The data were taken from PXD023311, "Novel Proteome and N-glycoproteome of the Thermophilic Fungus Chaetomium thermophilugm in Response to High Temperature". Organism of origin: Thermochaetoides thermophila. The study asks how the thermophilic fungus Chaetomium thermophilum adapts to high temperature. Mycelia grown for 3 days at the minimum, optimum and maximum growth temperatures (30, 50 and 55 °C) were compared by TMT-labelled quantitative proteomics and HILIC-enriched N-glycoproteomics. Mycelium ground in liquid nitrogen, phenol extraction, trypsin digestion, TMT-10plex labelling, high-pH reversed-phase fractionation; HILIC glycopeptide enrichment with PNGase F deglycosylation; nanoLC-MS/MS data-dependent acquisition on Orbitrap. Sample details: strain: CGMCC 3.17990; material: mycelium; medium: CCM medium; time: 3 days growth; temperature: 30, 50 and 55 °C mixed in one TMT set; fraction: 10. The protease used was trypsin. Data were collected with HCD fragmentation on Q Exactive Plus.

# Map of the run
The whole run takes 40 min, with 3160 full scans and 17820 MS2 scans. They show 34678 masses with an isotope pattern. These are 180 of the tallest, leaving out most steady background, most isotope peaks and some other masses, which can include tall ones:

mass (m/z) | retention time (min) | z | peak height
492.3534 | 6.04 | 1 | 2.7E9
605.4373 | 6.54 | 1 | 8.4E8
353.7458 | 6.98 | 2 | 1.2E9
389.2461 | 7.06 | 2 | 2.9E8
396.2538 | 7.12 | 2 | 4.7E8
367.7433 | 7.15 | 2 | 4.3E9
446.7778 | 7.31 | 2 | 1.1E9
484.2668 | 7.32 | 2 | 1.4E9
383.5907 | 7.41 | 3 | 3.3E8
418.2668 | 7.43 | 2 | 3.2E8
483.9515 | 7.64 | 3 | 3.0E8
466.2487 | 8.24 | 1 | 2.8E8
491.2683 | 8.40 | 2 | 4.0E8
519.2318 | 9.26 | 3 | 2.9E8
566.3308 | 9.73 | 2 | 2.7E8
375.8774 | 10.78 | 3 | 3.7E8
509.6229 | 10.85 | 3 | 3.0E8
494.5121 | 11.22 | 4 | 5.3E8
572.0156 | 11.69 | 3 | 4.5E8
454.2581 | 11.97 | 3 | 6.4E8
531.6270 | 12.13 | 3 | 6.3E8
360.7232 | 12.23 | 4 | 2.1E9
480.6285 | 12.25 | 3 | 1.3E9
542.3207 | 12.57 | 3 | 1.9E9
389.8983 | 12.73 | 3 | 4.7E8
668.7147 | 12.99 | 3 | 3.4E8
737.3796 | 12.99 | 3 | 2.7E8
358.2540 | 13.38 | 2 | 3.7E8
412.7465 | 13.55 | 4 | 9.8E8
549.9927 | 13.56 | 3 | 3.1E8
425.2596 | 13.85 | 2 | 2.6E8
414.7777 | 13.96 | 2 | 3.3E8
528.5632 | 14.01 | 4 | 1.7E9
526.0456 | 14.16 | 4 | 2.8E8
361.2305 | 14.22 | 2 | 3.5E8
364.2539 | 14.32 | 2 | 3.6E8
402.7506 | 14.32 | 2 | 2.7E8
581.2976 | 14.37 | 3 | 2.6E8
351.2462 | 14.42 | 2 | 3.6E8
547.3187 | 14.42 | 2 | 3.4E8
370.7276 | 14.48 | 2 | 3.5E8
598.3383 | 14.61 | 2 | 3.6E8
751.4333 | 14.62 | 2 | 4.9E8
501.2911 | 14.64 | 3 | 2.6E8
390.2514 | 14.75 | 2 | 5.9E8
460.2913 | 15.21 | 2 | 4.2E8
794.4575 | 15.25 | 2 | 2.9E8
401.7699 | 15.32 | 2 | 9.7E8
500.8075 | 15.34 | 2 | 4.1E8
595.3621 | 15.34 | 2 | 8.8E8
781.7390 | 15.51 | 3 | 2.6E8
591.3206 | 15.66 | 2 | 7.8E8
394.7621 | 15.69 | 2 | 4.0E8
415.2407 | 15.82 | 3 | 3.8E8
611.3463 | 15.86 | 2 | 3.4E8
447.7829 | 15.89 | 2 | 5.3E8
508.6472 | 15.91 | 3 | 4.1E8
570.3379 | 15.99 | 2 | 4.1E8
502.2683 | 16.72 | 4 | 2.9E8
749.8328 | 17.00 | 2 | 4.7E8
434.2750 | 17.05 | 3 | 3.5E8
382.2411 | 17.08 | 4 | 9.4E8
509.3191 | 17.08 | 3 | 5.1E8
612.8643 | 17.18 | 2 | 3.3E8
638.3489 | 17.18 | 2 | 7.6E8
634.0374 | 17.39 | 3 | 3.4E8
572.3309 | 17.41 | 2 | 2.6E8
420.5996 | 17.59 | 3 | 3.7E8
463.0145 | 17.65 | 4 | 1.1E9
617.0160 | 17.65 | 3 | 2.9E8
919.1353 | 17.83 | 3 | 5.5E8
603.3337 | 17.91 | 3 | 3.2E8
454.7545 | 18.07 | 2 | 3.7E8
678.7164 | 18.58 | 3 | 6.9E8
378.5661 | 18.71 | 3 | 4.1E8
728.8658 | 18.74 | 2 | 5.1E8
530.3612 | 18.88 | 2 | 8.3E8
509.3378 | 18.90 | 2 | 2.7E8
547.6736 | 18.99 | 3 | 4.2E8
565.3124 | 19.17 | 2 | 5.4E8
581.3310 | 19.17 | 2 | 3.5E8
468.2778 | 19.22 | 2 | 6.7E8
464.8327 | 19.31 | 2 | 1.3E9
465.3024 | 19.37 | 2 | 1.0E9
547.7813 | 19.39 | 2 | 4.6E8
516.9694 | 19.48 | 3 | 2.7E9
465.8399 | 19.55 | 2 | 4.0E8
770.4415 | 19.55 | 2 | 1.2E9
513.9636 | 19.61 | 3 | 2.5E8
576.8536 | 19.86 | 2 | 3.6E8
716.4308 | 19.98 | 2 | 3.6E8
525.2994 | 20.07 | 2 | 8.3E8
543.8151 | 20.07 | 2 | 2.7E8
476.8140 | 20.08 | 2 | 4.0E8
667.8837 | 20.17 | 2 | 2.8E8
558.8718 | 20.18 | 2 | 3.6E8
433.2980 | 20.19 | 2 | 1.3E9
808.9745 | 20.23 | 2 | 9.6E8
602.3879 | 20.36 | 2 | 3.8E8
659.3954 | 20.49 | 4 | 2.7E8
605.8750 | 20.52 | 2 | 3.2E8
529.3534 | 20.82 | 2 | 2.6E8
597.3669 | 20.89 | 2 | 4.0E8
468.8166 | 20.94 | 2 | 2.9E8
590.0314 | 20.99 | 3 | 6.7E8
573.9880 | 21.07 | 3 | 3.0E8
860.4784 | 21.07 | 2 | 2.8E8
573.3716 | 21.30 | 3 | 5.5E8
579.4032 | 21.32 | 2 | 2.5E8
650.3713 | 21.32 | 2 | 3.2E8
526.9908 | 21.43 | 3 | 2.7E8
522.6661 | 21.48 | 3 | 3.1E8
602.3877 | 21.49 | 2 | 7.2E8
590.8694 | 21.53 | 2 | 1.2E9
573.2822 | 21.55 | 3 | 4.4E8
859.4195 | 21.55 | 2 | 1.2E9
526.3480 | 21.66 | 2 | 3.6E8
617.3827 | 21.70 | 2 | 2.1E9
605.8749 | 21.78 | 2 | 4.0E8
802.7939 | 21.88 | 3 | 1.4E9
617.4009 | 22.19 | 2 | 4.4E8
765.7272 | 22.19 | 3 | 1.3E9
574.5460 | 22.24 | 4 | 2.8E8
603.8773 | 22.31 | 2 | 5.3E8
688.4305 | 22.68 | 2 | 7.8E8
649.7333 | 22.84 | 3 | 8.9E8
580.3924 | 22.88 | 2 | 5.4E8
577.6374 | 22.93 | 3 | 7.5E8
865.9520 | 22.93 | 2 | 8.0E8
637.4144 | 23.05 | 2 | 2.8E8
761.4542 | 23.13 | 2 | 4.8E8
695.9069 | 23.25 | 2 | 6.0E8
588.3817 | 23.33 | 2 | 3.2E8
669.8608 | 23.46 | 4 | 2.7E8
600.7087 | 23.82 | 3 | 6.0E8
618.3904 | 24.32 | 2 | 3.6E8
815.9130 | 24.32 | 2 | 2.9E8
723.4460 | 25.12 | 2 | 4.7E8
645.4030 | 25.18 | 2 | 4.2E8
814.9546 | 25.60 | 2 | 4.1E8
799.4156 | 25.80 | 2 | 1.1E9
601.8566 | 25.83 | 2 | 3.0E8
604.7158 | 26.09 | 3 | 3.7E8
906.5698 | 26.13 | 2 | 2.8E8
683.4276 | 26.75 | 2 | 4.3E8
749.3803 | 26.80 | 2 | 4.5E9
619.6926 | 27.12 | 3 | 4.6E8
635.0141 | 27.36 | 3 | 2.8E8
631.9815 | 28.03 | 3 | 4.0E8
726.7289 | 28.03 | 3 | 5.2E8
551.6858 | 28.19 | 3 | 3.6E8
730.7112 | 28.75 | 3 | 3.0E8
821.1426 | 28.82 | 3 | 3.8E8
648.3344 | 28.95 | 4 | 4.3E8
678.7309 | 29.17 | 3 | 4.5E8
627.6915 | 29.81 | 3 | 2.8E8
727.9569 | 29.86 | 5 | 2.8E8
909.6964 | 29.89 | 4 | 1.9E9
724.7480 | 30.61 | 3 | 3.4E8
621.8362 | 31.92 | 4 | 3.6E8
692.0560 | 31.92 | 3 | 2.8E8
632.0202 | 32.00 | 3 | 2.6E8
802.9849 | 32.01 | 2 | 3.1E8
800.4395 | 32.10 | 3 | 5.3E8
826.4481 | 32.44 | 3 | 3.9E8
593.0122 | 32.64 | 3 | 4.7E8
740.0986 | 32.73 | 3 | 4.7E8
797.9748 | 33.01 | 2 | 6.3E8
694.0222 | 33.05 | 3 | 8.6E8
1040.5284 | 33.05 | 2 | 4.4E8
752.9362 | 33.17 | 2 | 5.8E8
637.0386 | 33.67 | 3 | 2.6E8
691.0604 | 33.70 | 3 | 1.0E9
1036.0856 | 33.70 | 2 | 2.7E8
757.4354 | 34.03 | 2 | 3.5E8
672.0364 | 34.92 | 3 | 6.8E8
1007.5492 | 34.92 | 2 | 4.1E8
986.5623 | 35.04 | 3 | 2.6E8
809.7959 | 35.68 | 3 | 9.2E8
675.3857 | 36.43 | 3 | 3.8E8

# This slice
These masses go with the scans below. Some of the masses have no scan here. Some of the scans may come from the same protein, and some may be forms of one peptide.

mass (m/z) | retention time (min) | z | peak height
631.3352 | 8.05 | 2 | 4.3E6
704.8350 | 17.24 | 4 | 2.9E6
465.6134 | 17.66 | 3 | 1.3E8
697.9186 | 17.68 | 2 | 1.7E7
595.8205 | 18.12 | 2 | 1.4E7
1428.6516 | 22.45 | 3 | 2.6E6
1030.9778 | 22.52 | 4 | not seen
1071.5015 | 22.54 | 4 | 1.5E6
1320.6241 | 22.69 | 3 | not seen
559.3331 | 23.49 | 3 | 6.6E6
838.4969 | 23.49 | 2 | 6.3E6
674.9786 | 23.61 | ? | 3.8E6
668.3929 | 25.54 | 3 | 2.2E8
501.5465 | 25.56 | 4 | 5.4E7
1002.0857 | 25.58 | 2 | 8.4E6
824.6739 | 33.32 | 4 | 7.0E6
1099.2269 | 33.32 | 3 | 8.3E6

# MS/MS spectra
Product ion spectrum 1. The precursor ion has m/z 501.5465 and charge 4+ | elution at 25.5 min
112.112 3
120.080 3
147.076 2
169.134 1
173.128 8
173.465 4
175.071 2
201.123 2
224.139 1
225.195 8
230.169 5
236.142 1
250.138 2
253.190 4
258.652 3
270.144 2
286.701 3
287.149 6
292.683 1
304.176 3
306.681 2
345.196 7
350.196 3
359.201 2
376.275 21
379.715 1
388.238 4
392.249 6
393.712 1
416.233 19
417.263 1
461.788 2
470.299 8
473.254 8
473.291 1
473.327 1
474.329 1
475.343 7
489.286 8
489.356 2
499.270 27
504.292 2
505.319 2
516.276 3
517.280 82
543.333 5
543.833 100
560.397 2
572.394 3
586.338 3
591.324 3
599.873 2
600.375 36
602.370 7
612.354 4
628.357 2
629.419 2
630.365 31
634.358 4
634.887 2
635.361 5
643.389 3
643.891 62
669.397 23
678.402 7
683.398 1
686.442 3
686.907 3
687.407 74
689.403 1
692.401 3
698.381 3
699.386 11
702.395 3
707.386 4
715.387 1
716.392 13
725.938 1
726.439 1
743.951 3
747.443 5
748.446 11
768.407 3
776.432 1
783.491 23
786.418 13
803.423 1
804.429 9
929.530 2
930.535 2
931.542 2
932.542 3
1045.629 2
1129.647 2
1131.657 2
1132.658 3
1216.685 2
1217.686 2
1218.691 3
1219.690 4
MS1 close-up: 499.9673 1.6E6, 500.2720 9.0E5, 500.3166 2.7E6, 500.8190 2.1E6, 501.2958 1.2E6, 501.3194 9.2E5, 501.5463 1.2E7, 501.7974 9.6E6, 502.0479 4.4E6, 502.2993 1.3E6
Ions assigned:
- 376.28: y1 +K(+229.16)
- 475.34: y2 +V
- 572.39: y3 +P
- 286.70: y3^2+
- 629.42: y4 +G
- 686.44: y5 +G
- 783.49: y6 +P
- 392.25: y6^2+
- 470.30: y7^2+ +R
- 543.83: y8^2+ +F
- 600.38: y9^2+ +I
- 643.89: y10^2+ +S
- 687.41: y11^2+ +S
- 743.95: y12^2+ +L
- 345.20: b1 +(+229.16)-D
- 416.23: b2 +A
- 517.28: b3 +T
- 630.37: b4 +L
- 804.43: b6 +SS
- 716.39: b12^2+
- 461.79: y7-NH3^2+
- 634.89: y10-H2O^2+
- 678.40: y11-H2O^2+
- 499.27: b3-H2O
- 612.35: b4-H2O
- 699.39: b5-H2O
- 786.42: b6-H2O
- 707.39: b12-H2O^2+
- 388.24: a2
- 489.29: a3
- 602.37: a4
- 776.43: a6
- 147.08: int SS-CO
- 173.13: int LS-CO
- 175.07: int SS
- 201.12: int LS
- 304.18: int FR
- 504.29: int SIFR
- 120.08: imm F
- 230.17: whole tag
Suggested sequence: (+229.16)-DATLSSIFRPGGPVK(+229.16) [99%]
Source protein: Serine-type peptidase-like protein (CTHT_0045610, G0S9E9, Chaetomium thermophilum)

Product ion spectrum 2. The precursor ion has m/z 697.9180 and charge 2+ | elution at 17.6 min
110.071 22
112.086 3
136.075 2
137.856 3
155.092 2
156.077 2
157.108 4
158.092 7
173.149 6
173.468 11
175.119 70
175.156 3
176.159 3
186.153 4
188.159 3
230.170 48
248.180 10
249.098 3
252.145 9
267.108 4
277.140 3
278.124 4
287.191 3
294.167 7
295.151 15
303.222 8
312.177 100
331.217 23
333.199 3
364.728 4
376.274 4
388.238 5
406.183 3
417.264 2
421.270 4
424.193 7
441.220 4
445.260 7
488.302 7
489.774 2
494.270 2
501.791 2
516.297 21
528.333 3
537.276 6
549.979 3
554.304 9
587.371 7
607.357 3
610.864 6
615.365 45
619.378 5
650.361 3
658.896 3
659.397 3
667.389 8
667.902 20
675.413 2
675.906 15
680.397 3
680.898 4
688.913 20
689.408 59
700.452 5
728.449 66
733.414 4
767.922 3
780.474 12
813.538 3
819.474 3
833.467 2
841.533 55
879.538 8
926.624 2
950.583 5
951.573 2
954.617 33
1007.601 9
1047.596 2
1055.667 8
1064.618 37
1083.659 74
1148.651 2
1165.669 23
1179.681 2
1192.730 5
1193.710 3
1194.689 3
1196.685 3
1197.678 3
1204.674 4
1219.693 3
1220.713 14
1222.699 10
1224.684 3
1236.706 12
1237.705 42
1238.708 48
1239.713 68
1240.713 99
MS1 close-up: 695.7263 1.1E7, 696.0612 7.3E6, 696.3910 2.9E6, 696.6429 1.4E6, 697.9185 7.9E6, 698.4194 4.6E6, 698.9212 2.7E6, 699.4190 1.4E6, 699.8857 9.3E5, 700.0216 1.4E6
Ions assigned:
- 175.12: y1 +R
- 312.18: y2 +H
- 441.22: y3 +E
- 554.30: y4 +L
- 667.39: y5 +I
- 780.47: y6 +I
- 879.54: y7 +V
- 950.58: y8 +A
- 1007.60: y9 +G
- 1064.62: y10 +G
- 331.22: b1 +(+229.16)-T
- 388.24: b2 +G
- 445.26: b3 +G
- 516.30: b4 +A
- 615.37: b5 +V
- 728.45: b6 +I
- 841.53: b7 +I
- 954.62: b8 +L
- 1083.66: b9 +E
- 1220.71: b10 +H
- 610.86: b10^2+
- 157.11: y1-H2O
- 158.09: y1-NH3
- 294.17: y2-H2O
- 295.15: y2-NH3
- 424.19: y3-NH3
- 537.28: y4-NH3
- 650.36: y5-NH3
- 1047.60: y10-NH3
- 303.22: a1
- 417.26: a3
- 488.30: a4
- 587.37: a5
- 700.45: a6
- 813.54: a7
- 926.62: a8
- 1055.67: a9
- 1192.73: a10
- 688.91: prec-H2O^2+
- 689.41: prec-NH3^2+
- 249.10: int EH-H2O
- 267.11: int EH
- 110.07: imm H
- 112.09: imm R-NH3
- 230.17: whole tag
Suggested sequence: (+229.16)-TGGAVIILEHR [99%]
Source protein: Serine-type peptidase-like protein (CTHT_0045610, G0S9E9, Chaetomium thermophilum)

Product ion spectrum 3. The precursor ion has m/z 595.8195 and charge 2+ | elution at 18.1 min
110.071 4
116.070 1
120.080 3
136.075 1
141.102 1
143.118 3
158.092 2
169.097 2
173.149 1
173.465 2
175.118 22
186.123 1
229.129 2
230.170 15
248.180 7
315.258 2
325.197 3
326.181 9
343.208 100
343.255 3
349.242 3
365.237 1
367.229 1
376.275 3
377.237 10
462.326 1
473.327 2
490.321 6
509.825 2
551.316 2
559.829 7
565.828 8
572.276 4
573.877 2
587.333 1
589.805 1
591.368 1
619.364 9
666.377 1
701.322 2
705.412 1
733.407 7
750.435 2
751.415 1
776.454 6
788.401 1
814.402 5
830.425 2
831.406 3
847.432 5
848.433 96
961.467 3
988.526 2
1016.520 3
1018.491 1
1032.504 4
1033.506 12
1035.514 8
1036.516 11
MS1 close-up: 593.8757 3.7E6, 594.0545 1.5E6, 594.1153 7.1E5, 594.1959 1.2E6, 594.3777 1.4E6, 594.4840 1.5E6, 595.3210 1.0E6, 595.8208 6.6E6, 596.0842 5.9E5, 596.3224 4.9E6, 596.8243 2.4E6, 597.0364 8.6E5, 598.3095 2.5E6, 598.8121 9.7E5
Ions assigned:
- 175.12: y1 +R
- 343.21: y3 +PA
- 572.28: y5 +ND
- 701.32: y6 +E
- 814.40: y7 +L
- 377.24: b1 +(+229.16)-F
- 490.32: b2 +L
- 619.36: b3 +E
- 733.41: b4 +N
- 848.43: b5 +D
- 1016.52: b7 +PA
- 158.09: y1-NH3
- 229.13: y2-NH3
- 325.20: y3-H2O
- 326.18: y3-NH3
- 830.43: b5-H2O
- 831.41: b5-NH3
- 349.24: a1
- 462.33: a2
- 591.37: a3
- 705.41: a4
- 988.53: a7
- 141.10: int PA-CO
- 169.10: int PA
- 120.08: imm F
- 230.17: whole tag
Suggested sequence: (+229.16)-FLENDPAR [99%]
Source protein: Mitochondrial inner membrane protease ATP23 (CTHT_0022430, G0S437, Chaetomium thermophilum)

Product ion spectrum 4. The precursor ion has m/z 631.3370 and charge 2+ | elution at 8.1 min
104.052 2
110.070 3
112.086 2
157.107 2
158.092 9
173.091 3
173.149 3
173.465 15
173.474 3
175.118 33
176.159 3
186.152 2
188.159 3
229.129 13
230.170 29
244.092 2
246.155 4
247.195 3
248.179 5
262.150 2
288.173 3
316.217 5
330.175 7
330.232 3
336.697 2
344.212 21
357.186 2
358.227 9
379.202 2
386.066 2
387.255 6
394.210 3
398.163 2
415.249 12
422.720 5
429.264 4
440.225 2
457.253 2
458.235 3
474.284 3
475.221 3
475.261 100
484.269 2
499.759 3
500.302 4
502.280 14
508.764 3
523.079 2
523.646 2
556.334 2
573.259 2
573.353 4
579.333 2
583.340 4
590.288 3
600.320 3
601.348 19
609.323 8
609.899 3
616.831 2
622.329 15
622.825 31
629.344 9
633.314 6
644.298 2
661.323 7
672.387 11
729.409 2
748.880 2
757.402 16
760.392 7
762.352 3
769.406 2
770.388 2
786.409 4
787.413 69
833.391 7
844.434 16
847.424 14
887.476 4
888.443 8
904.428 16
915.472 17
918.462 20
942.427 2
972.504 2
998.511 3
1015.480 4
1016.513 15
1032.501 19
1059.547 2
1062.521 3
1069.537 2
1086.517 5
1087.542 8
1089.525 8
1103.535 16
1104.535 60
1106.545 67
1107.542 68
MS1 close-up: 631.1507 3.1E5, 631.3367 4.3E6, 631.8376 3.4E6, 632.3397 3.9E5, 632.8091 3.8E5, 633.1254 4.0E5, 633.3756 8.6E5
Ions assigned:
- 175.12: y1 +R
- 246.16: y2 +A
- 475.26: y5 +GAT
- 590.29: y6 +D
- 661.32: y7 +A
- 760.39: y8 +V
- 847.42: y9 +S
- 918.46: y10 +A
- 344.21: b1 +(+229.16)-N
- 415.25: b2 +A
- 502.28: b3 +S
- 601.35: b4 +V
- 672.39: b5 +A
- 787.41: b6 +D
- 844.43: b7 +G
- 915.47: b8 +A
- 1016.51: b9 +T
- 157.11: y1-H2O
- 158.09: y1-NH3
- 229.13: y2-NH3
- 330.18: y3-NH3
- 457.25: y5-H2O
- 458.24: y5-NH3
- 573.26: y6-NH3
- 644.30: y7-NH3
- 484.27: b3-H2O
- 583.34: b4-H2O
- 769.41: b6-H2O
- 770.39: b6-NH3
- 998.51: b9-H2O
- 1069.54: b10-H2O
- 316.22: a1
- 387.26: a2
- 474.28: a3
- 573.35: a4
- 887.48: a8
- 622.33: prec-H2O^2+
- 622.83: prec-NH3^2+
- 173.09: int AT
- 244.09: int ADG
- 112.09: imm R-NH3
- 230.17: whole tag
Suggested sequence: (+229.16)-NASVADGATAR [99%]
Source protein: Putative peroxisomal integral membrane protein (CTHT_0045840, G0S9G8, Chaetomium thermophilum)
Further peaks fit a co-eluting peptide: (+229.16)-QAAEQMQAR [z=2] - b2 429.26, b3 500.30, b4 629.34, y5 633.31, b5 757.40, y6 762.35, y7 833.39, b6 888.44, y8 904.43, b8 1087.54

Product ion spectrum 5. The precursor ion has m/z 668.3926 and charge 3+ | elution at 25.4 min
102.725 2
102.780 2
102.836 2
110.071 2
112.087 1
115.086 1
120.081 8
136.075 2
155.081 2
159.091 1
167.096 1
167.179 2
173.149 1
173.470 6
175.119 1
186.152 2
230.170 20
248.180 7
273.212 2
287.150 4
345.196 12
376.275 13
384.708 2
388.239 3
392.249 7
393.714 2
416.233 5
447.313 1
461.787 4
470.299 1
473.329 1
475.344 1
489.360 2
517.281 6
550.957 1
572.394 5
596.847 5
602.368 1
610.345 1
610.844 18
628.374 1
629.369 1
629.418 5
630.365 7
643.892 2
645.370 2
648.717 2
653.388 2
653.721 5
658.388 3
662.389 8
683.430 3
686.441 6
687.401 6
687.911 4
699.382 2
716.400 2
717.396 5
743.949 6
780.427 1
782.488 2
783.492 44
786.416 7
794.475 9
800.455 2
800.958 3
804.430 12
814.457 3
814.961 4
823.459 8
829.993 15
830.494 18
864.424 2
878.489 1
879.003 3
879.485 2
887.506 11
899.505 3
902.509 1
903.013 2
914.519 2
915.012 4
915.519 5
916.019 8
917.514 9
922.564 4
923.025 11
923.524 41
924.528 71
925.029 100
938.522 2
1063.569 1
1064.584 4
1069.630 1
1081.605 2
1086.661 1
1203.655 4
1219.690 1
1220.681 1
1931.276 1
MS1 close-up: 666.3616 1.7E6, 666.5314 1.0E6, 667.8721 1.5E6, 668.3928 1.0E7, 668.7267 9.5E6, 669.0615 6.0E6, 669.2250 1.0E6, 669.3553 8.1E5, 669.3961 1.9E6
Same neutral mass as scan 1, at another charge and at about the same time. Recurring here: scan 1's y4, y5, y6, y6^2+, y7^2+, y10^2+, y11^2+ and y12^2+.
Ions assigned:
- 376.28: y1 +K(+229.16)
- 475.34: y2 +V
- 572.39: y3 +P
- 629.42: y4 +G
- 686.44: y5 +G
- 783.49: y6 +P
- 392.25: y6^2+
- 470.30: y7^2+ +R
- 1086.66: y8 +F
- 643.89: y10^2+ +SI
- 687.40: y11^2+ +S
- 743.95: y12^2+ +L
- 794.48: y13^2+ +T
- 829.99: y14^2+ +A
- 345.20: b1 +(+229.16)-D
- 416.23: b2 +A
- 517.28: b3 +T
- 630.37: b4 +L
- 717.40: b5 +S
- 804.43: b6 +S
- 917.51: b7 +I
- 1064.58: b8 +F
- 1220.68: b9 +R
- 610.84: b9^2+
- 814.46: b14^2+
- 922.56: y7-NH3
- 461.79: y7-NH3^2+
- 1069.63: y8-NH3
- 699.38: b5-H2O
- 786.42: b6-H2O
- 899.51: b7-H2O
- 1203.66: b9-NH3
- 388.24: a2
- 602.37: a4
- 662.39: prec-H2O^3+
- 112.09: imm R-NH3
- 120.08: imm F
- 230.17: whole tag
- 814.96: b14^2+ M+1
- 830.49: y14^2+ M+1
Suggested sequence: (+229.16)-DATLSSIFRPGGPVK(+229.16) [99%]
Source protein: Serine-type peptidase-like protein (CTHT_0045610, G0S9E9, Chaetomium thermophilum)

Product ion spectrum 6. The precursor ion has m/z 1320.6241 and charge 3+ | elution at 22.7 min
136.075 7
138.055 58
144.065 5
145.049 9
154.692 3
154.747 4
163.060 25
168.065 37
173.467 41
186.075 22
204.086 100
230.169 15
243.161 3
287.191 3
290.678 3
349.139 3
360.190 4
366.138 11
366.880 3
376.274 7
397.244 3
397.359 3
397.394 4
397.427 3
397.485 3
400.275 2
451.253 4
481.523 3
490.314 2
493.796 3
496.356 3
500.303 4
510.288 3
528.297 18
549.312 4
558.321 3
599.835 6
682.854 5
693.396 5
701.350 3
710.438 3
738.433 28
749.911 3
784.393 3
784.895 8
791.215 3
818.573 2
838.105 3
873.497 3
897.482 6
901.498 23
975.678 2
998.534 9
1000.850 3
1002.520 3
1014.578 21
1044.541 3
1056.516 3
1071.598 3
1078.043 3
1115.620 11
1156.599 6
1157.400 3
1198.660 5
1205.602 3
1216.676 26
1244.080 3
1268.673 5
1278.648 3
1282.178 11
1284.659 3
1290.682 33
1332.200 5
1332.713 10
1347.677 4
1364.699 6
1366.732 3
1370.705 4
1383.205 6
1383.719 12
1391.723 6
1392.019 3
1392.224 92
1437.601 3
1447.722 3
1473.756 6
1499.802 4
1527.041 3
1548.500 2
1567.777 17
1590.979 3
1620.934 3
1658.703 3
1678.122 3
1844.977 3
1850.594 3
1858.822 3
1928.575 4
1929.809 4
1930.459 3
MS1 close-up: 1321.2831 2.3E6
Ions assigned:
- 376.27: y1 +K(+229.16)
- 490.31: y2 +N
- 1364.70: y11
- 682.85: y11^2+
- 287.19: b1 +(+229.16)-G
- 528.30: b4 +PGS
- 738.43: b6 +PI
- 901.50: b7 +Y
- 1014.58: b8 +L
- 1115.62: b9 +T
- 1216.68: b10 +T
- 1499.80: b13 +PGE
- 1347.68: y11-NH3
- 1447.72: y12-H2O
- 510.29: b4-H2O
- 1198.66: b10-H2O
- 500.30: a4
- 710.44: a6
- 873.50: a7
- 138.06: oxonium HexNAc fragment
- 144.07: oxonium HexNAc fragment
- 168.07: oxonium HexNAc-2H2O
- 186.08: oxonium HexNAc-H2O
- 204.09: oxonium HexNAc
- 366.14: oxonium HexHexNAc
- 1290.68: Y0^2+
- 1392.22: Y1^2+
- 136.08: imm Y
- 230.17: whole tag
Suggested sequence: (+229.16)-GPGSPIYLTTPGEQSATGFN(+1378.48)K(+229.16) with an M+1 precursor [90%]
Source protein: Serine-type peptidase-like protein (CTHT_0045610, G0S9E9, Chaetomium thermophilum)

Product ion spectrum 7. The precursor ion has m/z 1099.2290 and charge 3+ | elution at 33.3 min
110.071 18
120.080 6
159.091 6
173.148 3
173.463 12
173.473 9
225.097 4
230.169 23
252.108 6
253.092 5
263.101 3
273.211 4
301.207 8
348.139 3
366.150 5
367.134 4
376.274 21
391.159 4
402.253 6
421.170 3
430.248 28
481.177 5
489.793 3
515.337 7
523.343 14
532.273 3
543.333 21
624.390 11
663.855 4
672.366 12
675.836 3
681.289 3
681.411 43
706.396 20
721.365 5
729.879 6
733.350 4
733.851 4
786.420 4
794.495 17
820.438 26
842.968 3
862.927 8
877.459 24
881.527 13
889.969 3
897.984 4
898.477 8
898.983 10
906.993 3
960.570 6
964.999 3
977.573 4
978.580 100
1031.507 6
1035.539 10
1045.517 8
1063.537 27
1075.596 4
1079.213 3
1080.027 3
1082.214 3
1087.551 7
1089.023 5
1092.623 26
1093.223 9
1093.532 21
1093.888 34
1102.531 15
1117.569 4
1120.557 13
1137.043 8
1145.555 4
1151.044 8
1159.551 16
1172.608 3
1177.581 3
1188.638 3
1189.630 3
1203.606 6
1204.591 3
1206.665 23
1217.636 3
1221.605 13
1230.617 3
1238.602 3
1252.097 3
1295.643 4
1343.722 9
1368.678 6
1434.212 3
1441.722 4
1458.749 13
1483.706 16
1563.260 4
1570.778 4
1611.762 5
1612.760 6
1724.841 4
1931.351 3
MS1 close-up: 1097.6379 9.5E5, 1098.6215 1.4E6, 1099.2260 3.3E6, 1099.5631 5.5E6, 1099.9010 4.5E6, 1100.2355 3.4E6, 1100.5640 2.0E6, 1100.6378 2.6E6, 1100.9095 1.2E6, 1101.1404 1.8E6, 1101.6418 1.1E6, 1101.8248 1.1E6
Ions assigned:
- 376.27: y1 +K(+229.16)
- 523.34: y2 +F
- 624.39: y3 +T
- 681.41: y4 +G
- 794.50: y5 +L
- 881.53: y6 +S
- 978.58: y7 +P
- 489.79: y7^2+
- 1092.62: y8 +N
- 1206.67: y9 +N
- 1343.72: y10 +H
- 672.37: y10^2+
- 1458.75: y11 +D
- 729.88: y11^2+
- 786.42: y12^2+ +I
- 842.97: y13^2+ +L
- 906.99: y14^2+ +Q
- 1295.64: y21^2+
- 301.21: b1 +(+229.16)-A
- 430.25: b2 +E
- 543.33: b3 +I
- 706.40: b4 +Y
- 820.44: b5 +N
- 877.46: b6 +G
- 1063.54: b7 +W
- 1120.56: b8 +G
- 1221.61: b9 +T
- 1368.68: b10 +F
- 1483.71: b11 +D
- 1611.76: b12 +Q
- 1724.84: b13 +L
- 1045.52: b16^2+ +IDH
- 1102.53: b17^2+ +N
- 1159.55: b18^2+ +N
- 960.57: y7-H2O
- 1075.60: y8-NH3
- 1189.63: y9-NH3
- 663.86: y10-NH3^2+
- 1441.72: y11-NH3
- 721.37: y11-NH3^2+
- 897.98: y14-H2O^2+
- 898.48: y14-NH3^2+
- 1203.61: b9-H2O
- 1204.59: b9-NH3
- 1093.53: b17-H2O^2+
- 1151.04: b18-NH3^2+
- 273.21: a1
- 402.25: a2
- 515.34: a3
- 1035.54: a7
- 1093.22: prec-H2O^3+
- 225.10: int DH-CO
- 252.11: int HN
- 253.09: int DH
- 263.10: int FD
- 366.15: int HNN
- 367.13: int DHN
- 391.16: int FDQ
- 421.17: int GTFD
- 481.18: int DHNN
- 110.07: imm H
- 120.08: imm F
- 159.09: imm W
- 230.17: whole tag
- 898.98: y14-NH3^2+ M+1
- 1612.76: b12 M+1
Suggested sequence: (+229.16)-AEIYNGWGTFDQLIDHNNPSLGTFK(+229.16) [99%]
Source protein: Serine-type peptidase-like protein (CTHT_0045610, G0S9E9, Chaetomium thermophilum)

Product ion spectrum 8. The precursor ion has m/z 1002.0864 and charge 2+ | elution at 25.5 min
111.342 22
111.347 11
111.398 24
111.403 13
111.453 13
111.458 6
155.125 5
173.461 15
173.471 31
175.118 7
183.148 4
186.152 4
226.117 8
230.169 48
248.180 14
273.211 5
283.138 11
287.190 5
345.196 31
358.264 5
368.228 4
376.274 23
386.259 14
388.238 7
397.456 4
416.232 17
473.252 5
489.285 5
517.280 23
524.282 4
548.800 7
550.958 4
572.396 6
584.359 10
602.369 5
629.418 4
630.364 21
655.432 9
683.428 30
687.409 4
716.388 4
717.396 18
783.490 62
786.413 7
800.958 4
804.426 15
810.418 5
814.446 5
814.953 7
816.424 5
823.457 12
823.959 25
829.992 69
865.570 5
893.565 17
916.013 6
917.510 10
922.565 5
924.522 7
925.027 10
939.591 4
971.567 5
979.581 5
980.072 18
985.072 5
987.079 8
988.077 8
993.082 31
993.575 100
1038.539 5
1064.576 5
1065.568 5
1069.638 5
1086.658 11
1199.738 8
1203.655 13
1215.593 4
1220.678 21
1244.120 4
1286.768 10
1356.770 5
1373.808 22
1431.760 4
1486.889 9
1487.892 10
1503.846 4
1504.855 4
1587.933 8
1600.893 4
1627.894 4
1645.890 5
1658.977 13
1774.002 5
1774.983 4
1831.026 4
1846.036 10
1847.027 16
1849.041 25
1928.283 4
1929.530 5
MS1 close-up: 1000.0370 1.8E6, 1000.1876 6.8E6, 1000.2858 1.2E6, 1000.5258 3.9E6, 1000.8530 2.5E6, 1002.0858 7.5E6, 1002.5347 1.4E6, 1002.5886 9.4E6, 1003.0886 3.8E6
The same neutral mass as scan 1, in a different charge state and at about the same time. The peaks in common include scan 1's b4, b6, b12^2+, y1, y3, y4, y6 and y11^2+.
Ions assigned:
- 376.27: y1 +K(+229.16)
- 572.40: y3 +PV
- 629.42: y4 +G
- 783.49: y6 +PG
- 939.59: y7 +R
- 1086.66: y8 +F
- 1199.74: y9 +I
- 1286.77: y10 +S
- 1373.81: y11 +S
- 687.41: y11^2+
- 1486.89: y12 +L
- 1587.93: y13 +T
- 1658.98: y14 +A
- 829.99: y14^2+
- 345.20: b1 +(+229.16)-D
- 416.23: b2 +A
- 517.28: b3 +T
- 630.36: b4 +L
- 717.40: b5 +S
- 804.43: b6 +S
- 917.51: b7 +I
- 1064.58: b8 +F
- 1220.68: b9 +R
- 1431.76: b12 +PGG
- 716.39: b12^2+
- 1627.89: b14 +PV
- 814.45: b14^2+
- 358.26: y1-H2O
- 922.57: y7-NH3
- 1069.64: y8-NH3
- 786.41: b6-H2O
- 1203.66: b9-NH3
- 388.24: a2
- 489.29: a3
- 602.37: a4
- 993.08: prec-H2O^2+
- 993.58: prec-NH3^2+
- 230.17: whole tag
- 814.95: b14^2+ M+1
- 1487.89: y12 M+1
Suggested sequence: (+229.16)-DATLSSIFRPGGPVK(+229.16) [99%]
Source protein: Serine-type peptidase-like protein (CTHT_0045610, G0S9E9, Chaetomium thermophilum)

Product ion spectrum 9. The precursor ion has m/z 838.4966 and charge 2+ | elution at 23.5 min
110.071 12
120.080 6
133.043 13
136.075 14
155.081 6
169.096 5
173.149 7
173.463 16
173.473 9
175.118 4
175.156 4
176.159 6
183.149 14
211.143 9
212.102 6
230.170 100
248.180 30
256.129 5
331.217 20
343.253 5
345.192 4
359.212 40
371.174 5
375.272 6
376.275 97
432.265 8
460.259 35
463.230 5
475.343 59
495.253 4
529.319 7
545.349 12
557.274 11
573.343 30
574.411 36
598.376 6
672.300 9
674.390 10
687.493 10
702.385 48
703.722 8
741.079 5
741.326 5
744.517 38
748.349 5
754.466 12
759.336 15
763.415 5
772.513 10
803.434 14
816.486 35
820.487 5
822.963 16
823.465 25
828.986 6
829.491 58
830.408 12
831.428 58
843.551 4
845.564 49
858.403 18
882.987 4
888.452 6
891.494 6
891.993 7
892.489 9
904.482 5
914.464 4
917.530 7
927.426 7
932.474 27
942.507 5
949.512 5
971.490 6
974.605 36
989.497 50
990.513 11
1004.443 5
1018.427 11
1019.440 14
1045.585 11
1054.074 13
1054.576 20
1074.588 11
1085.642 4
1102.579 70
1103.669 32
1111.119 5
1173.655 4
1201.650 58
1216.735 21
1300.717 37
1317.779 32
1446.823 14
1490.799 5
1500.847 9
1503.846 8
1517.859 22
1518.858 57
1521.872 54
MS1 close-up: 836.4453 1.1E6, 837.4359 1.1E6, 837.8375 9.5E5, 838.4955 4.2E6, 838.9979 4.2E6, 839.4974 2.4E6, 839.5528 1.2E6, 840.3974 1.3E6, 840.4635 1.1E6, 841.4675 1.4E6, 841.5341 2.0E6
Ions assigned:
- 376.28: y1 +K(+229.16)
- 475.34: y2 +V
- 574.41: y3 +V
- 687.49: y4 +L
- 744.52: y5 +G
- 845.56: y6 +T
- 974.61: y7 +E
- 1216.74: y9 +LE
- 1317.78: y10 +T
- 359.21: b1 +(+229.16)-E
- 460.26: b2 +T
- 573.34: b3 +L
- 702.39: b4 +E
- 831.43: b5 +E
- 932.47: b6 +T
- 989.50: b7 +G
- 1102.58: b8 +L
- 1201.65: b9 +V
- 1300.72: b10 +V
- 1085.64: y8-H2O
- 914.46: b6-H2O
- 971.49: b7-H2O
- 331.22: a1
- 432.27: a2
- 545.35: a3
- 674.39: a4
- 803.43: a5
- 904.48: a6
- 1074.59: a8
- 1173.66: a9
- 829.49: prec-H2O^2+
- 230.17: whole tag
Suggested sequence: (+229.16)-ETLEETGLVVK(+229.16) [99%]
Source protein: Nudix hydrolase domain-containing protein (CTHT_0074110, G0SI13, Chaetomium thermophilum)

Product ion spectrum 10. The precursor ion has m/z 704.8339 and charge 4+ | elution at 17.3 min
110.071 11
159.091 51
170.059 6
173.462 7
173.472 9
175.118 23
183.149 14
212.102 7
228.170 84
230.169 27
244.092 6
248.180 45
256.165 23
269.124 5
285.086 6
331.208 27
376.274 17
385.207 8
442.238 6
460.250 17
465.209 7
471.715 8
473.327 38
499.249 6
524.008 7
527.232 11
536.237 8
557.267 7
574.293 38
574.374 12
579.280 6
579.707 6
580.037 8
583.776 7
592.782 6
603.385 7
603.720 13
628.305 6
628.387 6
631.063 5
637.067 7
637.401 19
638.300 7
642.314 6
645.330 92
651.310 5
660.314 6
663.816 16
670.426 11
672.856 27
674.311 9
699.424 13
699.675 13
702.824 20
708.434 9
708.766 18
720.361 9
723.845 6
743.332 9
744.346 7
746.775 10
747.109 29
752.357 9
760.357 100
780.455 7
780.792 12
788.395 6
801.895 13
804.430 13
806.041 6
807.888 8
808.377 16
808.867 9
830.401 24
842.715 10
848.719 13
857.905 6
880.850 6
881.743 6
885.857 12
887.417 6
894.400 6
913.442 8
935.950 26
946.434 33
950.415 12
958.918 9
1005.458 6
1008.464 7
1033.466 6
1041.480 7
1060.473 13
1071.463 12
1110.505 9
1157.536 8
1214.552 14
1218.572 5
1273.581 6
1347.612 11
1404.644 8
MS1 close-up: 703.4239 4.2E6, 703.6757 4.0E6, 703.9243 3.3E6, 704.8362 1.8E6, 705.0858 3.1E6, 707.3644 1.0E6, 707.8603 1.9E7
Ions assigned:
- 175.12: y1 +R
- 331.21: y3 +GV
- 460.25: y4 +E
- 574.29: y5 +N
- 645.33: y6 +A
- 760.36: y7 +D
- 946.43: y8 +W
- 1060.47: y9 +N
- 1157.54: y10 +P
- 1214.55: y11 +G
- 663.82: b10^2+
- 720.36: b11^2+ +L
- 801.90: b12^2+ +Y
- 830.40: b13^2+ +G
- 935.95: b15^2+ +PN
- 442.24: y4-H2O
- 557.27: y5-NH3
- 628.31: y6-NH3
- 743.33: y7-NH3
- 465.21: y8-NH3^2+
- 244.09: int EGG
- 269.12: int GPN
- 110.07: imm H
- 159.09: imm W
- 230.17: whole tag
Suggested sequence: (+229.16)-VVEGGVH(+57.02)C(+57.02)SDLYGPNWDANEGVR [55%] or (+229.16)-VVEGGVHC(+57.02)SD(+57.02)LYGPNWDANEGVR [10%] or (+229.16)-VVE(+57.02)GGVHC(+57.02)SDLYGPNWDANEGVR [10%]
Same sequence; the site is what is uncertain.
Source protein: Serine-type peptidase-like protein (CTHT_0045610, G0S9E9, Chaetomium thermophilum), if the peptide is right

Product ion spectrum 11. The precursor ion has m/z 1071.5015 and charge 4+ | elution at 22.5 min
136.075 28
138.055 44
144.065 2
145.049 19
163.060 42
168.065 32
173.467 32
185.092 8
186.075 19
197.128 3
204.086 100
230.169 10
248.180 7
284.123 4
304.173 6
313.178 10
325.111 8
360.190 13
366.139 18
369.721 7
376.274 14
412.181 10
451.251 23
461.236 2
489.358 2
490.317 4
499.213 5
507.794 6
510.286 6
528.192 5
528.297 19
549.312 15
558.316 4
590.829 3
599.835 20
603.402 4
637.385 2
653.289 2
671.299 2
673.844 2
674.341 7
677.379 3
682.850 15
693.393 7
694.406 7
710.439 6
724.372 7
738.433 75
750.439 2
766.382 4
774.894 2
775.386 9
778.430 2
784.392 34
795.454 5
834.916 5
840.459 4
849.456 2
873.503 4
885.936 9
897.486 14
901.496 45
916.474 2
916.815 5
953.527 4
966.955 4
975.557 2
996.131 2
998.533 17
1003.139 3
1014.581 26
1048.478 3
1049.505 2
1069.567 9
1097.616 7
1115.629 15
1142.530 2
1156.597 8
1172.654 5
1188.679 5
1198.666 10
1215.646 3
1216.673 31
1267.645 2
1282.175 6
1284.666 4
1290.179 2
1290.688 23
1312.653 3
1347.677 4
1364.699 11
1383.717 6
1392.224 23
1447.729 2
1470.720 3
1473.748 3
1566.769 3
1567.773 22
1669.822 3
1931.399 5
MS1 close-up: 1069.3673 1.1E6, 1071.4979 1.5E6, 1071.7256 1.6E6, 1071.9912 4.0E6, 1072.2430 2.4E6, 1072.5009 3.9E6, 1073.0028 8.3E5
Ions assigned:
- 376.27: y1 +K(+229.16)
- 490.32: y2 +N
- 637.39: y3 +F
- 694.41: y4 +G
- 795.45: y5 +T
- 953.53: y7 +SA
- 1267.65: y10 +GEQ
- 1364.70: y11 +P
- 682.85: y11^2+
- 528.30: b4
- 738.43: b6 +PI
- 901.50: b7 +Y
- 1014.58: b8 +L
- 1115.63: b9 +T
- 1216.67: b10 +T
- 677.38: y4-NH3
- 778.43: y5-NH3
- 1347.68: y11-NH3
- 673.84: y11-H2O^2+
- 674.34: y11-NH3^2+
- 1447.73: y12-H2O
- 724.37: y12-H2O^2+
- 774.89: y13-H2O^2+
- 775.39: y13-NH3^2+
- 510.29: b4-H2O
- 1097.62: b9-H2O
- 1198.67: b10-H2O
- 710.44: a6
- 873.50: a7
- 1188.68: a10
- 138.06: oxonium HexNAc fragment
- 144.07: oxonium HexNAc fragment
- 168.07: oxonium HexNAc-2H2O
- 186.08: oxonium HexNAc-H2O
- 204.09: oxonium HexNAc
- 366.14: oxonium HexHexNAc
- 528.19: oxonium Hex2HexNAc
- 1290.69: Y0^2+
- 1392.22: Y1^2+
- 185.09: int SP
- 284.12: int PGE
- 412.18: int PGEQ
- 461.24: int SPIY
- 499.21: int PGEQS
- 136.08: imm Y
- 230.17: whole tag
Suggested sequence: (+229.16)-GPGSPIYLTTPGEQSATGFNK(+229.16), glycosylated (about 1703 Da of glycan, composition uncertain) [90%]
Source protein: Serine-type peptidase-like protein (CTHT_0045610, G0S9E9, Chaetomium thermophilum)

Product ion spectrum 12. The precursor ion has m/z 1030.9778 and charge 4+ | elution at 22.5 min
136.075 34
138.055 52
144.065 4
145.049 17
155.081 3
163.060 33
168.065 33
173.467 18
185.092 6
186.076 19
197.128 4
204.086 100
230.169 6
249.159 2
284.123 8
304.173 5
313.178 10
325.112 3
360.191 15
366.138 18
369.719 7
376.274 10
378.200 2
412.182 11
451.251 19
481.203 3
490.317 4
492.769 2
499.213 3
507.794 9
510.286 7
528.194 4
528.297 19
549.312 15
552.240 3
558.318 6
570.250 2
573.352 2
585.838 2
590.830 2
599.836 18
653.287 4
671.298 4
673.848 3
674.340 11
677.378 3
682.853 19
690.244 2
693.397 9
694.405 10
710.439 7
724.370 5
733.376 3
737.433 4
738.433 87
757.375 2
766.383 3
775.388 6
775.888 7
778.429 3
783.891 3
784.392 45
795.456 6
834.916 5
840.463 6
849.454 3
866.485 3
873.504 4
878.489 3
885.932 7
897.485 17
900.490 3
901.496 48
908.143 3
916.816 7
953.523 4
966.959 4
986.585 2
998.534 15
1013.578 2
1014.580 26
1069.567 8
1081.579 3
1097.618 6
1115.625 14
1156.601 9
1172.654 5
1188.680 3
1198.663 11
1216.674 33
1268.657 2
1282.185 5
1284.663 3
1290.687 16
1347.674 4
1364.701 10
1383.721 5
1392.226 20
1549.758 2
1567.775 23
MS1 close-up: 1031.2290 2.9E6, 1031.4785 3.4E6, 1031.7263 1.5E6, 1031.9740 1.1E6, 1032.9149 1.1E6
Ions assigned:
- 376.27: y1 +K(+229.16)
- 490.32: y2 +N
- 694.41: y4 +GF
- 795.46: y5 +T
- 866.49: y6 +A
- 953.52: y7 +S
- 1081.58: y8 +Q
- 1364.70: y11 +PGE
- 682.85: y11^2+
- 733.38: y12^2+ +T
- 528.30: b4
- 738.43: b6 +PI
- 901.50: b7 +Y
- 1014.58: b8 +L
- 1115.63: b9 +T
- 1216.67: b10 +T
- 677.38: y4-NH3
- 778.43: y5-NH3
- 1347.67: y11-NH3
- 673.85: y11-H2O^2+
- 674.34: y11-NH3^2+
- 724.37: y12-H2O^2+
- 1549.76: y13-NH3
- 775.39: y13-NH3^2+
- 510.29: b4-H2O
- 1097.62: b9-H2O
- 1198.66: b10-H2O
- 710.44: a6
- 873.50: a7
- 986.59: a8
- 1188.68: a10
- 138.06: oxonium HexNAc fragment
- 144.07: oxonium HexNAc fragment
- 168.07: oxonium HexNAc-2H2O
- 186.08: oxonium HexNAc-H2O
- 204.09: oxonium HexNAc
- 366.14: oxonium HexHexNAc
- 528.19: oxonium Hex2HexNAc
- 1290.69: Y0^2+
- 1392.23: Y1^2+
- 155.08: int PG
- 185.09: int SP
- 284.12: int PGE
- 360.19: int YLT-H2O
- 378.20: int YLT
- 412.18: int PGEQ
- 499.21: int PGEQS
- 570.25: int PGEQSA
- 136.08: imm Y
- 230.17: whole tag
- 775.89: y13-NH3^2+ M+1
Suggested sequence: (+229.16)-GPGSPIYLTTPGEQSATGFN(+1540.53)K(+229.16) [90%]
Source protein: Serine-type peptidase-like protein (CTHT_0045610, G0S9E9, Chaetomium thermophilum)

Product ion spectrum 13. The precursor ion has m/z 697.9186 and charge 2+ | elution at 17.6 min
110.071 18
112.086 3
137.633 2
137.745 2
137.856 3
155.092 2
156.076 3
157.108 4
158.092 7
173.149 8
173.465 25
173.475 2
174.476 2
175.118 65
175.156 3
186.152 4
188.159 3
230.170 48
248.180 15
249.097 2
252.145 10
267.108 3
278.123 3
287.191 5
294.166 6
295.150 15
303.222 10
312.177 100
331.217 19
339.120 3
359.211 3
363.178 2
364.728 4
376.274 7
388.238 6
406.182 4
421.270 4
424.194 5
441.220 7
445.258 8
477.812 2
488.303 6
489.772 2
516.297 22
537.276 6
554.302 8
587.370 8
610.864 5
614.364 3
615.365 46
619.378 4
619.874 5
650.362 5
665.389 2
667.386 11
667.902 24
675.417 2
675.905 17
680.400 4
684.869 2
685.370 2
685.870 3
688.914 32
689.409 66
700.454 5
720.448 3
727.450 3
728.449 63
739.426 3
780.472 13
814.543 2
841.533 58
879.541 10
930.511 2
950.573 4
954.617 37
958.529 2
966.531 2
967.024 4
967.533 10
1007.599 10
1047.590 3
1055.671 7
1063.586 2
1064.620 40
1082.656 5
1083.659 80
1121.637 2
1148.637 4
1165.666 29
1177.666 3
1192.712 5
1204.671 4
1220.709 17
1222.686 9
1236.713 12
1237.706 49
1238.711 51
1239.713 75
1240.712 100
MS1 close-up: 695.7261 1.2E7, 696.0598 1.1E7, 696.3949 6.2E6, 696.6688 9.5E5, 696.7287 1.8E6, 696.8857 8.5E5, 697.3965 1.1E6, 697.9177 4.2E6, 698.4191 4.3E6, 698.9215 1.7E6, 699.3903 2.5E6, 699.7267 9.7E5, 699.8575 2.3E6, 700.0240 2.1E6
Same precursor as scan 2 and at about the same time. The peaks in common include scan 2's y3, y4, y5, y6, y7, y8, y9 and y10.
Ions assigned:
- 175.12: y1 +R
- 312.18: y2 +H
- 441.22: y3 +E
- 554.30: y4 +L
- 667.39: y5 +I
- 780.47: y6 +I
- 879.54: y7 +V
- 950.57: y8 +A
- 1007.60: y9 +G
- 1064.62: y10 +G
- 331.22: b1 +(+229.16)-T
- 388.24: b2 +G
- 445.26: b3 +G
- 516.30: b4 +A
- 615.37: b5 +V
- 728.45: b6 +I
- 841.53: b7 +I
- 954.62: b8 +L
- 1083.66: b9 +E
- 1220.71: b10 +H
- 610.86: b10^2+
- 157.11: y1-H2O
- 158.09: y1-NH3
- 294.17: y2-H2O
- 295.15: y2-NH3
- 424.19: y3-NH3
- 537.28: y4-NH3
- 650.36: y5-NH3
- 1047.59: y10-NH3
- 303.22: a1
- 488.30: a4
- 587.37: a5
- 700.45: a6
- 688.91: prec-H2O^2+
- 689.41: prec-NH3^2+
- 249.10: int EH-H2O
- 267.11: int EH
- 110.07: imm H
- 112.09: imm R-NH3
- 230.17: whole tag
Suggested sequence: (+229.16)-TGGAVIILEHR [99%]
Source protein: Serine-type peptidase-like protein (CTHT_0045610, G0S9E9, Chaetomium thermophilum)

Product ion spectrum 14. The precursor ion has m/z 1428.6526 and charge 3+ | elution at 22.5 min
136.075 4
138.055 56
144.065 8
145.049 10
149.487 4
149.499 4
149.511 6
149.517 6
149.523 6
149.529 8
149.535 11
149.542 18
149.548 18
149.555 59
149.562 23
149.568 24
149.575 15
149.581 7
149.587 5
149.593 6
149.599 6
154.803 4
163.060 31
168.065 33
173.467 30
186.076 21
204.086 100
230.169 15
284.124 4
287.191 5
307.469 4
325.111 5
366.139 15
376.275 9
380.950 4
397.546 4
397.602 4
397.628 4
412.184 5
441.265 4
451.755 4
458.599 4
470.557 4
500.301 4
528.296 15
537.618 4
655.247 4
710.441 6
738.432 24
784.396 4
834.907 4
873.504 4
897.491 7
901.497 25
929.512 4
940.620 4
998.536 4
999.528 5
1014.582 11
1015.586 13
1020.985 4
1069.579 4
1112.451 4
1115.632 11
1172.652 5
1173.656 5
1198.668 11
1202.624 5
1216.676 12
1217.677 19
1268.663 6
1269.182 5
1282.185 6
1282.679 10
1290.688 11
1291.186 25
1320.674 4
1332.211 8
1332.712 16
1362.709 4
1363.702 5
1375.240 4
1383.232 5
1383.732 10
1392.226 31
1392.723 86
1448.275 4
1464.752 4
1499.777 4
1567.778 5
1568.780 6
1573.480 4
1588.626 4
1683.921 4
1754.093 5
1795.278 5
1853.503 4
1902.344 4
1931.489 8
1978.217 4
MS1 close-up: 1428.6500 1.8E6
Ions assigned:
- 376.28: y1 +K(+229.16)
- 287.19: b1 +(+229.16)-G
- 441.27: b3 +PG
- 528.30: b4 +S
- 738.43: b6 +PI
- 901.50: b7 +Y
- 1014.58: b8 +L
- 1115.63: b9 +T
- 1216.68: b10 +T
- 1499.78: b13 +PGE
- 1198.67: b10-H2O
- 500.30: a4
- 710.44: a6
- 873.50: a7
- 138.06: oxonium HexNAc fragment
- 144.07: oxonium HexNAc fragment
- 168.07: oxonium HexNAc-2H2O
- 186.08: oxonium HexNAc-H2O
- 204.09: oxonium HexNAc
- 366.14: oxonium HexHexNAc
- 1290.69: Y0^2+
- 1392.23: Y1^2+
- 284.12: int PGE
- 412.18: int PGEQ
- 136.08: imm Y
- 230.17: whole tag
- 1015.59: b8 M+1
- 1217.68: b10 M+1
- 1291.19: Y0^2+ M+1
- 1392.72: Y1^2+ M+1
Suggested sequence: (+229.16)-GPGSPIYLTTPGEQSATGFN(+1702.58)K(+229.16) with an M+1 precursor [90%]
Source protein: Serine-type peptidase-like protein (CTHT_0045610, G0S9E9, Chaetomium thermophilum)

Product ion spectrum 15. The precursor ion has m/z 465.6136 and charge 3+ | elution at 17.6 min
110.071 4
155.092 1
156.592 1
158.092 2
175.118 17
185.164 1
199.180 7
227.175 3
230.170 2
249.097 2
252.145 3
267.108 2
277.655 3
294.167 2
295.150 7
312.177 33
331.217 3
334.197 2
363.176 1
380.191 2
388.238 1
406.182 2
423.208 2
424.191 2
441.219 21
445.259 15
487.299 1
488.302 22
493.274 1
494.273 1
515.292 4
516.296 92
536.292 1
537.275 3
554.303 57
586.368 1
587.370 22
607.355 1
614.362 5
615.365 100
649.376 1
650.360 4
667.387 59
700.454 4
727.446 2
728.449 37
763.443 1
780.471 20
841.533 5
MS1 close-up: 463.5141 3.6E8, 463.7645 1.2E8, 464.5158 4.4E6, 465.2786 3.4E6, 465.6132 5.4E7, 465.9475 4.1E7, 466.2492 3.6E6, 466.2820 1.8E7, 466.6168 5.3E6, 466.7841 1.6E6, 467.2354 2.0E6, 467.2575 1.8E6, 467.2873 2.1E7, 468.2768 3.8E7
Same neutral mass as scan 2, at another charge and at about the same time. Recurring here: scan 2's b6, b7, y1, y2, y3, y4, y5 and y6.
Ions assigned:
- 175.12: y1 +R
- 312.18: y2 +H
- 156.59: y2^2+
- 441.22: y3 +E
- 554.30: y4 +L
- 277.66: y4^2+
- 667.39: y5 +I
- 334.20: y5^2+
- 780.47: y6 +I
- 331.22: b1 +(+229.16)-T
- 388.24: b2 +G
- 445.26: b3 +G
- 516.30: b4 +A
- 615.37: b5 +V
- 728.45: b6 +I
- 841.53: b7 +I
- 158.09: y1-NH3
- 294.17: y2-H2O
- 295.15: y2-NH3
- 423.21: y3-H2O
- 424.19: y3-NH3
- 536.29: y4-H2O
- 537.28: y4-NH3
- 649.38: y5-H2O
- 650.36: y5-NH3
- 763.44: y6-NH3
- 488.30: a4
- 587.37: a5
- 700.45: a6
- 199.18: int II-CO
- 227.18: int II
- 249.10: int EH-H2O
- 267.11: int EH
- 380.19: int LEH
- 493.27: int ILEH
- 110.07: imm H
- 230.17: whole tag
Suggested sequence: (+229.16)-TGGAVIILEHR [99%]
Source protein: Serine-type peptidase-like protein (CTHT_0045610, G0S9E9, Chaetomium thermophilum)

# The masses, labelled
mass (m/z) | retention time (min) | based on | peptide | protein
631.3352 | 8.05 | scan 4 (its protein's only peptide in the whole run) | (+229.16)-NASVADGATAR | Putative peroxisomal integral membrane protein (G0S9G8) (rests on one peptide)
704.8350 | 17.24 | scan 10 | (+229.16)-VVEGGVH(+57.02)C(+57.02)SDLYGPNWDANEGVR (uncertain) | Serine-type peptidase-like protein (G0S9E9), if the peptide is right
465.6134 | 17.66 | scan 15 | (+229.16)-TGGAVIILEHR | Serine-type peptidase-like protein (G0S9E9)
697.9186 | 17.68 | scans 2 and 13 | (+229.16)-TGGAVIILEHR | Serine-type peptidase-like protein (G0S9E9)
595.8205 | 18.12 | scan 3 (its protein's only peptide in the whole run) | (+229.16)-FLENDPAR | Mitochondrial inner membrane protease ATP23 (G0S437) (rests on one peptide)
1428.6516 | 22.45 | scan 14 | (+229.16)-GPGSPIYLTTPGEQSATGFN(+1702.58)K(+229.16) with an M+1 precursor | Serine-type peptidase-like protein (G0S9E9)
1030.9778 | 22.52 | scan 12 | (+229.16)-GPGSPIYLTTPGEQSATGFN(+1540.53)K(+229.16) | Serine-type peptidase-like protein (G0S9E9)
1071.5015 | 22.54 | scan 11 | (+229.16)-GPGSPIYLTTPGEQSATGFNK(+229.16) carrying about 1703 Da of N-glycan of unsettled composition | Serine-type peptidase-like protein (G0S9E9)
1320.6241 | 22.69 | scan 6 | (+229.16)-GPGSPIYLTTPGEQSATGFN(+1378.48)K(+229.16) with an M+1 precursor | Serine-type peptidase-like protein (G0S9E9)
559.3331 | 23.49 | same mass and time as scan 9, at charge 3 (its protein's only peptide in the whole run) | (+229.16)-ETLEETGLVVK(+229.16) | Nudix hydrolase domain-containing protein (G0SI13) (rests on one peptide)
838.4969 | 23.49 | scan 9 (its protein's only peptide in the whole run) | (+229.16)-ETLEETGLVVK(+229.16) | Nudix hydrolase domain-containing protein (G0SI13) (rests on one peptide)
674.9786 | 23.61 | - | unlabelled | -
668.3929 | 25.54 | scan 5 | (+229.16)-DATLSSIFRPGGPVK(+229.16) | Serine-type peptidase-like protein (G0S9E9)
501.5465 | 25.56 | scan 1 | (+229.16)-DATLSSIFRPGGPVK(+229.16) | Serine-type peptidase-like protein (G0S9E9)
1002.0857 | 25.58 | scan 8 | (+229.16)-DATLSSIFRPGGPVK(+229.16) | Serine-type peptidase-like protein (G0S9E9)
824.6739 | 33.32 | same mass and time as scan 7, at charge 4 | (+229.16)-AEIYNGWGTFDQLIDHNNPSLGTFK(+229.16) | Serine-type peptidase-like protein (G0S9E9)
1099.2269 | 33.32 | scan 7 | (+229.16)-AEIYNGWGTFDQLIDHNNPSLGTFK(+229.16) | Serine-type peptidase-like protein (G0S9E9)

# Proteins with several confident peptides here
- Scans 1, 2, 5, 6, 7, 8, 11, 12, 13, 14 and 15: 4 peptides of Serine-type peptidase-like protein (CTHT_0045610, G0S9E9, Chaetomium thermophilum). These scans cover residues 45-69, 81-101, 117-127 and 477-491 of its 551 residues. Scan 10 may belong here too.